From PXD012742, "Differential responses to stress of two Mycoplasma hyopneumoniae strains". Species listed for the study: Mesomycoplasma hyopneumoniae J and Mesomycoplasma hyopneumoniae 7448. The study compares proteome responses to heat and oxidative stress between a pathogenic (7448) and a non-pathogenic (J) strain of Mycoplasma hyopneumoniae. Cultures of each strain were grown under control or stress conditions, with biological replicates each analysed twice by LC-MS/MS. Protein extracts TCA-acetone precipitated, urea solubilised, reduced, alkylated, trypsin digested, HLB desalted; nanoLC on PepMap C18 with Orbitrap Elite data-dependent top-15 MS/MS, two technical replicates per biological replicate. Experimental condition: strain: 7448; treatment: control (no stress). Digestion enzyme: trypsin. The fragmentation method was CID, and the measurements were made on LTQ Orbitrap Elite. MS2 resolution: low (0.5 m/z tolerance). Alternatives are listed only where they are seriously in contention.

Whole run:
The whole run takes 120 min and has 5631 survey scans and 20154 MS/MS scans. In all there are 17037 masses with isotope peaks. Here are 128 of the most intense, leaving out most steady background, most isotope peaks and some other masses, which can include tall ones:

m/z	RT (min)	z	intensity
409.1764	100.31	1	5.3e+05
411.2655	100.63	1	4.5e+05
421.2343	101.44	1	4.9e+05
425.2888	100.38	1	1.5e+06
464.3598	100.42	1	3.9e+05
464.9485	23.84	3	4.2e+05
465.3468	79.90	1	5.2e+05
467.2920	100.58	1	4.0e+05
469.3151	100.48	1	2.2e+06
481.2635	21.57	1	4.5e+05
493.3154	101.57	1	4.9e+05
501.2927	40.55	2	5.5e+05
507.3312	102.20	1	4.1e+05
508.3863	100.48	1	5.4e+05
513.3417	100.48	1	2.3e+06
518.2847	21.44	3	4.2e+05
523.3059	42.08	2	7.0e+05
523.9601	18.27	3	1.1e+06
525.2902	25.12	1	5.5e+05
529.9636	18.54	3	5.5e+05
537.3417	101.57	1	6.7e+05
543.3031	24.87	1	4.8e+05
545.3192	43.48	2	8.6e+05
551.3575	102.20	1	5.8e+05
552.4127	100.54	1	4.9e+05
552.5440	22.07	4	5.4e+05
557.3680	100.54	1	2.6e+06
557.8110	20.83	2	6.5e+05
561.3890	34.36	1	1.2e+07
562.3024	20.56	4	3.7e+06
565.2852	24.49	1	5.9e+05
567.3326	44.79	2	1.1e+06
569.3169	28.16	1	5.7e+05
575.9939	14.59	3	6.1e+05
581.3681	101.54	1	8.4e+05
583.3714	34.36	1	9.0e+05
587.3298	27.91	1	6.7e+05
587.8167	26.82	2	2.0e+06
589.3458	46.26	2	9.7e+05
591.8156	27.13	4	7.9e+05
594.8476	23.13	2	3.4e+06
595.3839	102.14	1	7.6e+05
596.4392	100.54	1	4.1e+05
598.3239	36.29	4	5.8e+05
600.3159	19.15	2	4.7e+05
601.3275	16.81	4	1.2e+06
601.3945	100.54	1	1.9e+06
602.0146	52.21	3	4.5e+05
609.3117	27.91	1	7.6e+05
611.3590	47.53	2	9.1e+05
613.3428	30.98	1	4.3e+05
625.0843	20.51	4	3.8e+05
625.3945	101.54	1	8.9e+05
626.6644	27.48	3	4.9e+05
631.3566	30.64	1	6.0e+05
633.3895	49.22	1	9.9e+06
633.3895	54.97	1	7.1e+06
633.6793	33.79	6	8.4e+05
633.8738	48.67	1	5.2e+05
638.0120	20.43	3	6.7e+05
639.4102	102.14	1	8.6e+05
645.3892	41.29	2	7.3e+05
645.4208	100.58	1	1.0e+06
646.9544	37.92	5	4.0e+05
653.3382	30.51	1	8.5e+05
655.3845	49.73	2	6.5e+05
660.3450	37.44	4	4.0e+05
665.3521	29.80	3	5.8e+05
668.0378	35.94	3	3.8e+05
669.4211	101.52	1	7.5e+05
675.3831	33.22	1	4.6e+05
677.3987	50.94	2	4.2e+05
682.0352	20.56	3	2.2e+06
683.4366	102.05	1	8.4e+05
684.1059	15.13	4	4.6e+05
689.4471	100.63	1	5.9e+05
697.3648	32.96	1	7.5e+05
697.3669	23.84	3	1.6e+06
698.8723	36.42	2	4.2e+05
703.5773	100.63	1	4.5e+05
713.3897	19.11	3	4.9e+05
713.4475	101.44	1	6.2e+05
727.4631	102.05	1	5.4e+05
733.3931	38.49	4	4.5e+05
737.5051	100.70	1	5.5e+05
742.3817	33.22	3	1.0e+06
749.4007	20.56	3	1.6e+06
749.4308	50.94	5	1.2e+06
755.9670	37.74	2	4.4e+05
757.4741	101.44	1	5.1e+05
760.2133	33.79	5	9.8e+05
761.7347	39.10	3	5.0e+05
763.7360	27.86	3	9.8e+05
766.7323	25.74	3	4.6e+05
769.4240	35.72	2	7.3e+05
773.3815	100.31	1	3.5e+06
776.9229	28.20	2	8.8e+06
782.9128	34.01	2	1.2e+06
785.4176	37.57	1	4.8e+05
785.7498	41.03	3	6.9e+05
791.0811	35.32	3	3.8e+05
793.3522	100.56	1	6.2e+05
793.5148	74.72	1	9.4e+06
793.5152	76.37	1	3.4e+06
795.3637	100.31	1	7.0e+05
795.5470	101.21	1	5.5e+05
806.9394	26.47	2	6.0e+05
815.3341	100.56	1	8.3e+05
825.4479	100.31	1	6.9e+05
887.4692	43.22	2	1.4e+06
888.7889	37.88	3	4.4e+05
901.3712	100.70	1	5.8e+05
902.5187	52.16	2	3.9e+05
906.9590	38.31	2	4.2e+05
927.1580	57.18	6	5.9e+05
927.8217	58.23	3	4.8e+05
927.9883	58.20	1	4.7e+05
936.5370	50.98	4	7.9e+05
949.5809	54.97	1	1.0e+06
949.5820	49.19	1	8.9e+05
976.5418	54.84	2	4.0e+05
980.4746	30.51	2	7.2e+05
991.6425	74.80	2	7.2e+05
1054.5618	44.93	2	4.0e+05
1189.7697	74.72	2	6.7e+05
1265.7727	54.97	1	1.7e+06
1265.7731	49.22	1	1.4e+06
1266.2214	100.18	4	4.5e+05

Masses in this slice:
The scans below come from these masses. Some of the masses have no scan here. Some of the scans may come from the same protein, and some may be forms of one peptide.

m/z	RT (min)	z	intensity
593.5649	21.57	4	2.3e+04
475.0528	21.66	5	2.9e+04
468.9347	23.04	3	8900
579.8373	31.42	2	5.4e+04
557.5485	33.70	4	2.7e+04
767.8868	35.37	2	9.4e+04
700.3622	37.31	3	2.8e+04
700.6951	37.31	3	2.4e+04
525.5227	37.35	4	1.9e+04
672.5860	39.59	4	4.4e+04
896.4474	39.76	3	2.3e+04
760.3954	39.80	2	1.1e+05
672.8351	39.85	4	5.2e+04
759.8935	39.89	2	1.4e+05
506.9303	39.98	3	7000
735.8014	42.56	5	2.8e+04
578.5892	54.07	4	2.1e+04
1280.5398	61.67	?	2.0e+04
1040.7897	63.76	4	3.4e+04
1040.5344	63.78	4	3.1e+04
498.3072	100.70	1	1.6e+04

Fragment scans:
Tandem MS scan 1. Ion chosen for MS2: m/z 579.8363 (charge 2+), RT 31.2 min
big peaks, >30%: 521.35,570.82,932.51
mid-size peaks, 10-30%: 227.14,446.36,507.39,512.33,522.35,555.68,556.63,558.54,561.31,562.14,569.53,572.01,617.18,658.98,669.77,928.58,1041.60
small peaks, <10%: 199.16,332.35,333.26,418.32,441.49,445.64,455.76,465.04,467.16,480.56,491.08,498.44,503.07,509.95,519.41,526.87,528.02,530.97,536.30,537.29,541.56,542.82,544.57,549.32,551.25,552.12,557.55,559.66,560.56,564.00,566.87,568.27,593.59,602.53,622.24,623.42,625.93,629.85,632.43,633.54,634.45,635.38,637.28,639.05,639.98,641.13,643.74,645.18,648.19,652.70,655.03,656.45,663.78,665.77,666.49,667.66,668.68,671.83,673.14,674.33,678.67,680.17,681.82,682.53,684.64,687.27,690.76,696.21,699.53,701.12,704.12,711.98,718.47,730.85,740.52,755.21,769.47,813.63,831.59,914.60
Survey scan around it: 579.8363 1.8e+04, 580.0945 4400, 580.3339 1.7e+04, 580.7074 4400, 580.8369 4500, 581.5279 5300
Sequence: ILTLKEDDLV
Assignment confidence: 0.90
Protein: ATP binding protein (MHP7448_0592, Q4A7D4)
Interpreted peaks: p-H2O++ at 570.82, b9++ at 521.35, y8 at 932.51, b9 at 1041.60, b8 at 928.58, b5 at 569.53, b2 at 227.14, y6 at 718.47, a2 at 199.16, y7 at 831.59, b4 at 441.49, y8-H2O at 914.60

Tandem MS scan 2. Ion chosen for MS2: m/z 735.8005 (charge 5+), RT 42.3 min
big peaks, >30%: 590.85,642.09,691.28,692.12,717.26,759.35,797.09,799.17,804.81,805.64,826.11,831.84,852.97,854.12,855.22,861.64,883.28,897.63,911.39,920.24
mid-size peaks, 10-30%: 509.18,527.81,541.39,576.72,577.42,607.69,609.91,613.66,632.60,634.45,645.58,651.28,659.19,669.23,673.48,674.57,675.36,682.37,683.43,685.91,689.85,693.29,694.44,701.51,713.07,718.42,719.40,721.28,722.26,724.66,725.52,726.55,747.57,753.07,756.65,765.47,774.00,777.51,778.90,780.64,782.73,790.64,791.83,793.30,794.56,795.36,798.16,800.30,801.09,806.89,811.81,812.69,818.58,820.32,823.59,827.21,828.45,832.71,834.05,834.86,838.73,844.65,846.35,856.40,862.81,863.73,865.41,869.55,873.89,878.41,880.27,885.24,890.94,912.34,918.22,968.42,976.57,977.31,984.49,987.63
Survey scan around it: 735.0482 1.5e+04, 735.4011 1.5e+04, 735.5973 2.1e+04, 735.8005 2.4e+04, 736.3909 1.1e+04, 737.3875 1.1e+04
Sequence: SGNDIHVNM(+15.99)PVSIIDIINQNTVEVPSPTGLKKVK isolated at M+2
Assignment confidence: 0.60
Competing matches: SGNDIHVNM(+15.99)PVSIIDIIN(+0.98)QNTVEVPSPTGLKKVK isolated at M+1 (prob. 0.10); SGNDIHVNM(+15.99)PVSIIDIINQN(+0.98)TVEVPSPTGLKKVK isolated at M+1 (prob. 0.10)
Protein: Chaperone protein DnaJ (dnaJ, Q4A8U4), if the peptide is right
Interpreted peaks under the best match: b16++ at 861.64, y17++ at 920.24, b11++ at 590.85, b9 or y27+++ at 984.49

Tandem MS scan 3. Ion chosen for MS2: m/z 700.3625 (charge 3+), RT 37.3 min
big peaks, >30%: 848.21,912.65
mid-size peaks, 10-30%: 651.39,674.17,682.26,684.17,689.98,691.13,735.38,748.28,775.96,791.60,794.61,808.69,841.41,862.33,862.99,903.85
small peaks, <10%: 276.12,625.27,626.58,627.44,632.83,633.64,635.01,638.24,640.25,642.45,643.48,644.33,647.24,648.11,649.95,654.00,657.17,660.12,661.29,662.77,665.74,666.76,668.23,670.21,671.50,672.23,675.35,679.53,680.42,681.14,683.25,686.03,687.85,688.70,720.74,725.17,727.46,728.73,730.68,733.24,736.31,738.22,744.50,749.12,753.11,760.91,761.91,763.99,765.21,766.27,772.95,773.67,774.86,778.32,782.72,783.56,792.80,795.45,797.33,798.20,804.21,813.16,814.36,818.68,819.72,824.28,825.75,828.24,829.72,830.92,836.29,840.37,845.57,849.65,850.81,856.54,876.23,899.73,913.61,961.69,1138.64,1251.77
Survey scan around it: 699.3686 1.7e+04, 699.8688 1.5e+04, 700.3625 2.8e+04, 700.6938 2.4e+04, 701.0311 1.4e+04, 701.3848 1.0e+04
Sequence: FKEIQEAYEILSDETKR
Assignment confidence: 0.99
Protein: Chaperone protein DnaJ (dnaJ, Q4A8U4)
Interpreted peaks: y15++ at 912.65, y7 or b14++ at 848.21, y13++ at 791.60, y16+++ at 651.39, y6 at 735.38, b11-NH3++ or b11-H2O++ at 674.17, y11++ at 662.77, y5 at 648.11, y6 isotope at 736.31, b2 at 276.12

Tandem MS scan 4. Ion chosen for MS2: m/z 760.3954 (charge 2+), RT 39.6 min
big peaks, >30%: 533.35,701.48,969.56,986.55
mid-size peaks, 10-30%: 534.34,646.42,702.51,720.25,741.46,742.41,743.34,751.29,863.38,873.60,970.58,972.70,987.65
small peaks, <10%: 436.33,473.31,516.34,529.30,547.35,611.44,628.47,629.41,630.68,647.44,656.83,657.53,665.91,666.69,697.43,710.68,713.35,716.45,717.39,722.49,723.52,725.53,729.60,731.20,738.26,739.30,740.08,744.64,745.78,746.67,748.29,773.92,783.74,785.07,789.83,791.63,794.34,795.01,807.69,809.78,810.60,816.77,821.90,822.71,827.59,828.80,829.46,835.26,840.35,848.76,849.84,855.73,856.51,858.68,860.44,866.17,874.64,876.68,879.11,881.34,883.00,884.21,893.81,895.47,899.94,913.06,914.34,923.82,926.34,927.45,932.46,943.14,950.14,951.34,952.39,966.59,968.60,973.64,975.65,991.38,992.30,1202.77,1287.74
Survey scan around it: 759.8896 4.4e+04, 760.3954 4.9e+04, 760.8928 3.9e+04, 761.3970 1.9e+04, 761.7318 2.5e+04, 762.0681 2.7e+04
Sequence: GMQTEVLNIPGFGR isolated at M+1
Assignment confidence: 0.90
Protein: Chaperone protein DnaJ (dnaJ, Q4A8U4)
Interpreted peaks: y5 at 533.35, b9 at 986.55, b9-NH3 at 969.56, y8 at 873.60, b6 or y6 at 646.42, y5 isotope at 534.34, b9 isotope at 987.65, b7-NH3 at 742.41, y9 at 972.70, p-H2O++ at 751.29, b7-H2O at 741.46, b9-NH3 isotope at 970.58, y8 isotope at 874.64, b9-H2O at 968.60, y9 isotope at 973.64, b12 at 1287.74, b5-H2O at 529.30, b5 at 547.35, y4 at 436.33, y11 at 1202.77, y5-NH3 at 516.34

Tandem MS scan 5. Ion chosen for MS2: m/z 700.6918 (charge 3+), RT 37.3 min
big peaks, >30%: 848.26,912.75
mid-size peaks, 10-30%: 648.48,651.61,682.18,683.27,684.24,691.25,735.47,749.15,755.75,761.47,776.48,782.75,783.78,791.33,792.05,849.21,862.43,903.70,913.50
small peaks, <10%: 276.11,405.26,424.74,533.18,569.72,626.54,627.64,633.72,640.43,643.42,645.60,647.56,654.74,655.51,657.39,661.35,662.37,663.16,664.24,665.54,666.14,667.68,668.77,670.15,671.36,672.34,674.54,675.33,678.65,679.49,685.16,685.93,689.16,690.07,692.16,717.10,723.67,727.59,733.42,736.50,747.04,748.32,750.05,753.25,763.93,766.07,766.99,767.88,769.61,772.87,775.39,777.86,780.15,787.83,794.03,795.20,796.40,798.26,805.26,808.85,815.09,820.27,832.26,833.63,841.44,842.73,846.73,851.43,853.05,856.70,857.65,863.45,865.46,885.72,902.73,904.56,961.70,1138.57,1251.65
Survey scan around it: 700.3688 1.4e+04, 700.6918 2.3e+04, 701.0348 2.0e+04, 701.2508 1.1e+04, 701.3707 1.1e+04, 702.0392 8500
Sequence: FKEIQEAYEILSDETKR isolated at M+1
Assignment confidence: 0.95
Protein: Chaperone protein DnaJ (dnaJ, Q4A8U4)
Interpreted peaks: y15++ at 912.75, y14++ at 848.26, y6 at 735.47, y16+++ at 651.61, y15-H2O++ at 903.70, y13++ at 791.33, y5 at 648.48, y11++ at 663.16, y6 isotope at 736.50, b7 at 846.73, y8 at 961.70, b9 at 1138.57, b2 at 276.11, b10 at 1251.65, y12++ at 727.59, b3 at 405.26

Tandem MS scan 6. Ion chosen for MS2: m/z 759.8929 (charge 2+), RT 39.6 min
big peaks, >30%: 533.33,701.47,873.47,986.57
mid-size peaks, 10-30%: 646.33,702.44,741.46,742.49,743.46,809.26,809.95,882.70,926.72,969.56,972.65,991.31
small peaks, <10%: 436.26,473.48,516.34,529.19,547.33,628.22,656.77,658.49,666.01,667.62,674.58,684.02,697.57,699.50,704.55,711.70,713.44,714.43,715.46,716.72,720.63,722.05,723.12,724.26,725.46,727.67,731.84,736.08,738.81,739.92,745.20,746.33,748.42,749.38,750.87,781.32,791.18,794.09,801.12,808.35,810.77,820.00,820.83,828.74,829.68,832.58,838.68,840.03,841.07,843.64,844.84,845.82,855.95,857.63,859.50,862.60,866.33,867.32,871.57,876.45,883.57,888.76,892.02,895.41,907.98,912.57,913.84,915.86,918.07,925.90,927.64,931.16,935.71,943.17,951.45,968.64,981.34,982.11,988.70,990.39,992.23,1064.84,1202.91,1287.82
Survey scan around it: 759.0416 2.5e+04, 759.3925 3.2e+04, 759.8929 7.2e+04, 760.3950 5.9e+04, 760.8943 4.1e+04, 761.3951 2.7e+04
Sequence: GMQTEVLNIPGFGR
Assignment confidence: 0.99
Protein: Chaperone protein DnaJ (dnaJ, Q4A8U4)
Interpreted peaks: y5 at 533.33, b9 at 986.57, y8 or b8 at 873.47, b9-NH3 at 969.56, b6 or y6 at 646.33, b7-H2O at 741.46, y9 at 972.65, p-H2O++ at 750.87, b9-H2O at 968.64, b5-H2O at 529.19, b5 at 547.33, y5-NH3 at 516.34, y4 at 436.26

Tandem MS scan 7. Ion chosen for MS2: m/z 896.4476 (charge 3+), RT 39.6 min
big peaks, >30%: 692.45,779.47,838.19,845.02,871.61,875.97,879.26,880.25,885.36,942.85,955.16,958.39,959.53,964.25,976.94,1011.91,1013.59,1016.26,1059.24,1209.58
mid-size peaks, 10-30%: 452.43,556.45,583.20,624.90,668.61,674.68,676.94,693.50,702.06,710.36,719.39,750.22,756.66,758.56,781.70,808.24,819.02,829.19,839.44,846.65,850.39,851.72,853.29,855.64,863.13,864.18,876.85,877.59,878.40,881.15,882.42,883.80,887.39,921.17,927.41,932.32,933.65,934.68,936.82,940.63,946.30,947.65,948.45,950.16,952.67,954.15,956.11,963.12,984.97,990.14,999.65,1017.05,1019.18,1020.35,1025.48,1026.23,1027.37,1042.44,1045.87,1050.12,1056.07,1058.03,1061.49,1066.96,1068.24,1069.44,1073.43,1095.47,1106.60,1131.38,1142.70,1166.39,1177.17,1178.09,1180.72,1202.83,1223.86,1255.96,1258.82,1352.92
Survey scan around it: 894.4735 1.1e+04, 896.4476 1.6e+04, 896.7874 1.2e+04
Sequence: IKNDYYHQSVSPLEYALNNFSGK
Assignment confidence: 0.99
Protein: ribonucleoside-diphosphate reductase (nrdF, Q4AAB3)
Interpreted peaks: b17++ at 1011.91, b14++ at 838.19, y9 at 1013.59, y7 at 779.47, b16++ at 955.16, y8 at 850.39, y21++ at 1223.86, y12++ at 676.94, y10 at 1142.70, y16++ at 877.59

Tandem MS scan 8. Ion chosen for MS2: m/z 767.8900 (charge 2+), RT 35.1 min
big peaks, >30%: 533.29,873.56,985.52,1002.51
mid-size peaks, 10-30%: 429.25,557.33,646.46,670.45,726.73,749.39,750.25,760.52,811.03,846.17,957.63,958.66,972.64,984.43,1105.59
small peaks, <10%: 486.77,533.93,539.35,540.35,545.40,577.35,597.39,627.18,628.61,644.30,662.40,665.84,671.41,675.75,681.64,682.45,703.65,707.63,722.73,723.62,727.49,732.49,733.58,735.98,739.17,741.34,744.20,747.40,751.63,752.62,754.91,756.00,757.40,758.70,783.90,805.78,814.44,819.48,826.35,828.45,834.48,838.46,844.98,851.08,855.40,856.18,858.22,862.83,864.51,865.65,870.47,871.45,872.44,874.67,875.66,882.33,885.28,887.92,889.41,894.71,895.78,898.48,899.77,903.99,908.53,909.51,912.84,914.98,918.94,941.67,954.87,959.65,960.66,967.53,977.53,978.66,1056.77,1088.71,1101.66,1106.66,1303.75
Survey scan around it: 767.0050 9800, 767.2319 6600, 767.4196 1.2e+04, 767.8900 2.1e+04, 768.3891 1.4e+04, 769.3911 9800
Relative to scan 6, the neutral mass is about 15.99 Da heavier. The peaks in common include that scan's y5 and y9. Shifted by that mass: that scan's b9 to 1002.51.
Sequence: GM(+15.99)QTEVLNIPGFGR
Assignment confidence: 0.99
Protein: Chaperone protein DnaJ (dnaJ, Q4A8U4)
Interpreted peaks: y5 at 533.29, b9 at 1002.51, b9-NH3 at 985.52, y8 at 873.56, y9 at 972.64, y7 at 760.52, y6 at 646.46, b6-H2O at 644.30, y10 at 1101.66, y8 isotope at 874.67, b8 at 889.41, b6 at 662.40, b12 at 1303.75, b7-H2O at 757.40

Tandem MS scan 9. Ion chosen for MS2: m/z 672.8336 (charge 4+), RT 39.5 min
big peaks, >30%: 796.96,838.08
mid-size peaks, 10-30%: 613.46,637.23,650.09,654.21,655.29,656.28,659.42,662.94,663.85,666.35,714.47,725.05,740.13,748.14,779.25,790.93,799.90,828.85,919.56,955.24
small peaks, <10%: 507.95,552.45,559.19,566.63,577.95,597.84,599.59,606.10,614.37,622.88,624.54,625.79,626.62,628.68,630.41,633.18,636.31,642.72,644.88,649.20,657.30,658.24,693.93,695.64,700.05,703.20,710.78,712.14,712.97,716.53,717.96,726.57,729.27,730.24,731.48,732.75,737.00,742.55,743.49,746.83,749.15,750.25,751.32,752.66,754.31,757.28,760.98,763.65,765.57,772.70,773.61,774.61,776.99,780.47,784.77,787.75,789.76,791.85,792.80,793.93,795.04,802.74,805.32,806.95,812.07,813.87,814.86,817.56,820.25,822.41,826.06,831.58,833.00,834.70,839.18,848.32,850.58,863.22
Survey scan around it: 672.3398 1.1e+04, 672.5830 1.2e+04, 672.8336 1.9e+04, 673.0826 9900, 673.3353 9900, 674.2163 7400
Sequence: IKNDYYHQSVSPLEYALNNFSGK isolated at M+1
Assignment confidence: 0.75
Competing matches: IKNDYYHQSVSPLEYALN(+0.98)NFSGK (prob. 0.05)
Protein: ribonucleoside-diphosphate reductase (nrdF, Q4AAB3), if the peptide is right
Interpreted peaks under the best match: b6 at 796.96, b14++ at 838.08, y7 at 779.25, b15++ at 919.56, b14-H2O++ or b21+++ at 828.85, y6 at 666.35, y6-NH3 at 649.20

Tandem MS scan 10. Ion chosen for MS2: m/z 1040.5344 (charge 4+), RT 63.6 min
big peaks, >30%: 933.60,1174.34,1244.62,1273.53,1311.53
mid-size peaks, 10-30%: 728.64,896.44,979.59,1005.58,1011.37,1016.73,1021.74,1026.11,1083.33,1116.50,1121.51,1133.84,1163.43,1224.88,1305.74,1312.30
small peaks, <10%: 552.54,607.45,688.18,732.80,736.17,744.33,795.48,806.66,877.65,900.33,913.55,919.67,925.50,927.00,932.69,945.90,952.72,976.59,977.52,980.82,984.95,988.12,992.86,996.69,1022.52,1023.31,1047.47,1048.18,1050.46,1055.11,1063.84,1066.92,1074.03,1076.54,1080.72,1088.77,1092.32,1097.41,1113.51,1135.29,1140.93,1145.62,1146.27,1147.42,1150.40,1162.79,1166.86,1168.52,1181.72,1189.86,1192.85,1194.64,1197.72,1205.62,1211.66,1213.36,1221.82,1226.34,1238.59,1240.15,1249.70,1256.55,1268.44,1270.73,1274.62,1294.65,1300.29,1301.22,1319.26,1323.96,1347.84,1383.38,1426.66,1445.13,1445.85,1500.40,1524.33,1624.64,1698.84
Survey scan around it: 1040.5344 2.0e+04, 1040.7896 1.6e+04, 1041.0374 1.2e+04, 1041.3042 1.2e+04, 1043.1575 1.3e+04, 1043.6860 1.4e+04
Sequence: LIN(+0.98)SPISSVSLASNEFDDFSEKIESINTKDELVEFLK
Assignment confidence: 0.40
Competing matches: LINSPISSVSLASNEFDDFSEKIESINTKDELVEFLK isolated at M+1 (prob. 0.30); LINSPISSVSLASN(+0.98)EFDDFSEKIESINTKDELVEFLK (prob. 0.10); LINSPISSVSLASNEFDDFSEKIESIN(+0.98)TKDELVEFLK (prob. 0.05)
Protein: ATP binding protein (MHP7448_0592, Q4A7D4)
Interpreted peaks under the best match: y35+++ at 1311.53, y33+++ at 1244.62, y34+++ at 1273.53, y31+++ at 1174.34, y29+++ at 1116.50, y28+++ at 1083.33, y26+++ at 1016.73, y26++ at 1524.33, y30+++ at 1145.62, y25+++ or y8 at 992.86, y20++ at 1192.85, y7 at 877.65, b13 at 1270.73, y19++ at 1135.29, y10 at 1221.82

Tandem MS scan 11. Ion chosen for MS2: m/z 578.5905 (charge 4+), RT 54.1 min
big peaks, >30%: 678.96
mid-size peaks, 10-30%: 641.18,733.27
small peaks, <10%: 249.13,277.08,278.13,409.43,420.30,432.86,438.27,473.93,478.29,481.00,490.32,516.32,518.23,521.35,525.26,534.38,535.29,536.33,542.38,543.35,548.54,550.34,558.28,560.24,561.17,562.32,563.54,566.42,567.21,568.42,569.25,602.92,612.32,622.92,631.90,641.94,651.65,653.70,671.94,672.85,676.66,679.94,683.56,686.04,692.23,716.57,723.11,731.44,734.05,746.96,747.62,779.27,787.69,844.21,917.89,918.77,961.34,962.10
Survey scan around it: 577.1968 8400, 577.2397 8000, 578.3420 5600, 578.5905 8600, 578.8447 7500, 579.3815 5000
Sequence: IYISFIESILGKEISQKLTK isolated at M+1
Assignment confidence: 0.98
Protein: Chaperone protein DnaJ (dnaJ, Q4A8U4)
Interpreted peaks: y18+++ at 678.96, y17+++ at 641.18, y19+++ at 733.27, y17++ at 961.34, a2 at 249.13, b2 at 277.08, y16++ at 917.89, y11++ at 622.92, y16+++ at 612.32, y14++ at 787.69

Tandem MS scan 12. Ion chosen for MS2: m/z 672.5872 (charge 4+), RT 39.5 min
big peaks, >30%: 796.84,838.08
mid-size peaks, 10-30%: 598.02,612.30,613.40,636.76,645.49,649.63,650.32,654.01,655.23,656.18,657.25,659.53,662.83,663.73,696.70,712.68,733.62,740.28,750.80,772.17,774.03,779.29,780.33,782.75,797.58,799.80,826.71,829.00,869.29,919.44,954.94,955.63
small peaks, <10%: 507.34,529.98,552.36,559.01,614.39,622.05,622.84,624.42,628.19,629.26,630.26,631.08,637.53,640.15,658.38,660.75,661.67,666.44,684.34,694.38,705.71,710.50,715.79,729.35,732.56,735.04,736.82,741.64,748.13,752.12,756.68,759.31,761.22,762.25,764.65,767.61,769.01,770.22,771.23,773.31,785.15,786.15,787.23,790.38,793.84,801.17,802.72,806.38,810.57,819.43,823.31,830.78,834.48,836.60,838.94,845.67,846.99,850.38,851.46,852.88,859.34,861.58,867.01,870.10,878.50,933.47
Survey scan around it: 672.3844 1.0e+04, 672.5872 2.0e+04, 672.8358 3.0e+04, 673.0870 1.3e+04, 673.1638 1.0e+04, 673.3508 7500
The same neutral mass as scan 7, in a different charge state and at about the same time. Recurring here: that scan's b14++, b16++ and y8.
Sequence: IKNDYYHQSVSPLEYALNNFSGK
Assignment confidence: 0.99
Protein: ribonucleoside-diphosphate reductase (nrdF, Q4AAB3)
Interpreted peaks: b14++ at 838.08, y7 or b6-H2O at 779.29, b15++ at 919.44, b16++ at 954.94, y8 at 850.38, y6 at 666.44, y8 isotope at 851.46, y5 at 552.36

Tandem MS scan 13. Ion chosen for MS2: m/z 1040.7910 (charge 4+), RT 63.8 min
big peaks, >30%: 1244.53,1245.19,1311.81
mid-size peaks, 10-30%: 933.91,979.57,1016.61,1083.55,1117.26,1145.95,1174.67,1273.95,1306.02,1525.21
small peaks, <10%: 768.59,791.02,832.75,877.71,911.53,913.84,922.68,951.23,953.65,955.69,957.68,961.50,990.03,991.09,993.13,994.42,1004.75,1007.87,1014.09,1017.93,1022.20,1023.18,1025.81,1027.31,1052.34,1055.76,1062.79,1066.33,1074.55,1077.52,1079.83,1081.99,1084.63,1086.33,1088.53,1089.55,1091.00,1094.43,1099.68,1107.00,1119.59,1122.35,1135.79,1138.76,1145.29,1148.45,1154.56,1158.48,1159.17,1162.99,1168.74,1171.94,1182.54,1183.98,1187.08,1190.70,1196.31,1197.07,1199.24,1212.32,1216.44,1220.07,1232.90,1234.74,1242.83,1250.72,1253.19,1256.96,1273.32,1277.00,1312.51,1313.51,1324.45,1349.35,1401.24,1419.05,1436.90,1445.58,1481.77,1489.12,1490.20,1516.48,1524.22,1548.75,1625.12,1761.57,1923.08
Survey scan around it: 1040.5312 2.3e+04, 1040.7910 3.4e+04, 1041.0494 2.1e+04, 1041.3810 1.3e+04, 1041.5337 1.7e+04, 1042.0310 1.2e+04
Sequence: LINSPISSVSLASNEFDDFSEKIESINTKDELVEFLK isolated at M+2
Assignment confidence: 0.30
Competing matches: LINSPISSVSLASNEFDDFSEKIESIN(+0.98)TKDELVEFLK isolated at M+1 (prob. 0.25); LINSPISSVSLASN(+0.98)EFDDFSEKIESINTKDELVEFLK isolated at M+1 (prob. 0.25)
Protein: ATP binding protein (MHP7448_0592, Q4A7D4), if the peptide is right
Interpreted peaks under the best match: y35+++ or b24++ at 1311.81, y33+++ at 1244.53, y31+++ at 1174.67, y28+++ or a11 at 1083.55, y26+++ at 1016.61, y32+++ at 1212.32, b9 at 911.53

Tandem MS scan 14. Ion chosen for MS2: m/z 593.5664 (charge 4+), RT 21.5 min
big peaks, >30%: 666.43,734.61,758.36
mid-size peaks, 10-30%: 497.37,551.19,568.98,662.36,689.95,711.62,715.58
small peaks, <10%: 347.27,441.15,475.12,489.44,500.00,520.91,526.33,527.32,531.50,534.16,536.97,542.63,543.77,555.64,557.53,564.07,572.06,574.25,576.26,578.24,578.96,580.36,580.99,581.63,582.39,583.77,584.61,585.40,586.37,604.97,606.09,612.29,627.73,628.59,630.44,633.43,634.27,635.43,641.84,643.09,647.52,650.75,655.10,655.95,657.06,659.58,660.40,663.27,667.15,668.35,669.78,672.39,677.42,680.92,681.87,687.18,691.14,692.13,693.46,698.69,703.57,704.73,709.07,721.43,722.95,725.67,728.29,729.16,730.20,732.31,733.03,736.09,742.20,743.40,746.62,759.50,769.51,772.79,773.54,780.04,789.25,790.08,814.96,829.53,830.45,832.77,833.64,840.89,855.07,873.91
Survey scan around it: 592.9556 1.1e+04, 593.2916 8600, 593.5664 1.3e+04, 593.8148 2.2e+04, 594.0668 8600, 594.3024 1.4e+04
Sequence: VAGFGGPGHKGGPSGDLHLEINVR
Assignment confidence: 0.85
Protein: Chaperone protein DnaJ (dnaJ, Q4A8U4)
Interpreted peaks: y22+++ at 734.61, y20+++ or y12-H2O++ at 666.43, y23+++ at 758.36, b13-H2O++ at 551.19, y8++ at 497.37, b16++ at 689.95, b21+++ at 662.36, y21+++ at 715.58, y19+++ at 647.52, y6 at 743.40, y5 at 630.44

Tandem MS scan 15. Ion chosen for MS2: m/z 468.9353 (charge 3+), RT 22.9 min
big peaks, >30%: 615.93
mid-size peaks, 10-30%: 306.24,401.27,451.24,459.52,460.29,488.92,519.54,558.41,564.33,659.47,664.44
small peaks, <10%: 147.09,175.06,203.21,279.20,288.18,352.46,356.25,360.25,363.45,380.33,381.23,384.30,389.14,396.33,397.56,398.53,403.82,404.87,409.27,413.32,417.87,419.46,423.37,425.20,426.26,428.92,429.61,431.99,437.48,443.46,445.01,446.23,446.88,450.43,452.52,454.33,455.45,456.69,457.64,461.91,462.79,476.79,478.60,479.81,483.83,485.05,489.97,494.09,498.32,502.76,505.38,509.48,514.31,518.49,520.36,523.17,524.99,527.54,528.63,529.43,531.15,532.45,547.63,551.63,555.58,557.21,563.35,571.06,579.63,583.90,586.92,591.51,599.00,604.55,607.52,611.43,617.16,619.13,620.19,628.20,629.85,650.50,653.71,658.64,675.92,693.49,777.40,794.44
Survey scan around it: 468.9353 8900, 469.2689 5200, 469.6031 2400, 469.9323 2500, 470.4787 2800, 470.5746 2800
Sequence: SSDYKVNPLLLR
Assignment confidence: 0.99
Protein: ATP binding protein (MHP7448_0592, Q4A7D4)
Interpreted peaks: y10++ or b11++ at 615.93, y3 at 401.27, y9++ at 558.41, y5++ at 306.24, b5-NH3 at 564.33, y11++ at 659.47, y5 at 611.43, b7 at 794.44, y2 at 288.18, y4 at 514.31

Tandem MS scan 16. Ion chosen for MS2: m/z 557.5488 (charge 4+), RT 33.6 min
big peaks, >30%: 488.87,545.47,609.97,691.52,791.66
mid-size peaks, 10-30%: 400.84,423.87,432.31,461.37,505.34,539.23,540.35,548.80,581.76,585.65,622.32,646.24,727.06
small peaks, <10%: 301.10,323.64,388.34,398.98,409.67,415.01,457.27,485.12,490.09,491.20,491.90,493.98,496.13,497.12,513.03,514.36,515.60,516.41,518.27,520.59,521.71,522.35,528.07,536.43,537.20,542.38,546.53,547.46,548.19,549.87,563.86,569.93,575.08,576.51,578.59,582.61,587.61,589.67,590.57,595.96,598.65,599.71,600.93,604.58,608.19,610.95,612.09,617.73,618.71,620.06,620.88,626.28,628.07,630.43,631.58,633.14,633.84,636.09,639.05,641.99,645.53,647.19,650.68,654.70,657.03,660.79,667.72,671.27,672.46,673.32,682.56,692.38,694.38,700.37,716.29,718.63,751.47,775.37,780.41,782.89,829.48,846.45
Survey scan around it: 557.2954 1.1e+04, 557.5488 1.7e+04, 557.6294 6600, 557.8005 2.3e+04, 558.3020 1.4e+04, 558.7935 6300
Sequence: FKEIQEAYEILSDETKRK
Assignment confidence: 0.99
Protein: Chaperone protein DnaJ (dnaJ, Q4A8U4)
Interpreted peaks: y11++ at 691.52, y10++ at 609.97, y9++ at 545.47, y8++ at 488.87, y13++ at 791.66, y12++ at 727.06, y11+++ at 461.37, y7++ at 432.31, b7++ at 423.87, b5 at 646.24, b8++ at 505.34, y10-H2O++ at 600.93, b4 at 518.27, b5 isotope at 647.19

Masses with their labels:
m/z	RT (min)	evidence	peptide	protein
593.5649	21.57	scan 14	VAGFGGPGHKGGPSGDLHLEINVR	dnaJ
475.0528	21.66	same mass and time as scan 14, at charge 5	VAGFGGPGHKGGPSGDLHLEINVR	dnaJ
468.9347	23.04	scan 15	SSDYKVNPLLLR	ATP binding protein (Q4A7D4)
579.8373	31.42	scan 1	ILTLKEDDLV	ATP binding protein (Q4A7D4)
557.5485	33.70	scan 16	FKEIQEAYEILSDETKRK	dnaJ
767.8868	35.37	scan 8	GM(+15.99)QTEVLNIPGFGR	dnaJ
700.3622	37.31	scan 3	FKEIQEAYEILSDETKR	dnaJ
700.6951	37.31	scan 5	FKEIQEAYEILSDETKR isolated at M+1	dnaJ
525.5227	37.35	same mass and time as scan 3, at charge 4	FKEIQEAYEILSDETKR	dnaJ
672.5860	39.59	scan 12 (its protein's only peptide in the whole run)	IKNDYYHQSVSPLEYALNNFSGK	nrdF (rests on one peptide)
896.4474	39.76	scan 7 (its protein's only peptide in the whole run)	IKNDYYHQSVSPLEYALNNFSGK	nrdF (rests on one peptide)
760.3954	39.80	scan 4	GMQTEVLNIPGFGR isolated at M+1	dnaJ
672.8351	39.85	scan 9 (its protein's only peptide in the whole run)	IKNDYYHQSVSPLEYALNNFSGK isolated at M+1 (uncertain)	nrdF, if the peptide is right (rests on one peptide)
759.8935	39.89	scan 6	GMQTEVLNIPGFGR	dnaJ
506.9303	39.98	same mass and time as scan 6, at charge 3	GMQTEVLNIPGFGR	dnaJ
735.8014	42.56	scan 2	SGNDIHVNM(+15.99)PVSIIDIINQNTVEVPSPTGLKKVK isolated at M+2 (uncertain)	dnaJ, if the peptide is right
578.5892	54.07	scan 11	IYISFIESILGKEISQKLTK isolated at M+1	dnaJ
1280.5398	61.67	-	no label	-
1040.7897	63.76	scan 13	LINSPISSVSLASNEFDDFSEKIESINTKDELVEFLK isolated at M+2 (only a guess)	ATP binding protein (Q4A7D4), if the peptide is right
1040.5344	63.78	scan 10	LIN(+0.98)SPISSVSLASNEFDDFSEKIESINTKDELVEFLK (uncertain)	ATP binding protein (Q4A7D4)
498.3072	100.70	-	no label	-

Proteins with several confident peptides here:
- Scans 1, 10 and 15: 3 peptides of ATP binding protein (MHP7448_0592, Q4A7D4). These scans cover residues 66-114 and 1057-1066 of its 1066 residues. Scan 13 may belong here too.
- Scans 3, 4, 5, 6, 8, 11, 14 and 16: 5 peptides of Chaperone protein DnaJ (dnaJ, Q4A8U4). These scans cover residues 52-69, 129-148, 176-189 and 241-264 of its 374 residues. Scan 2 may belong here too.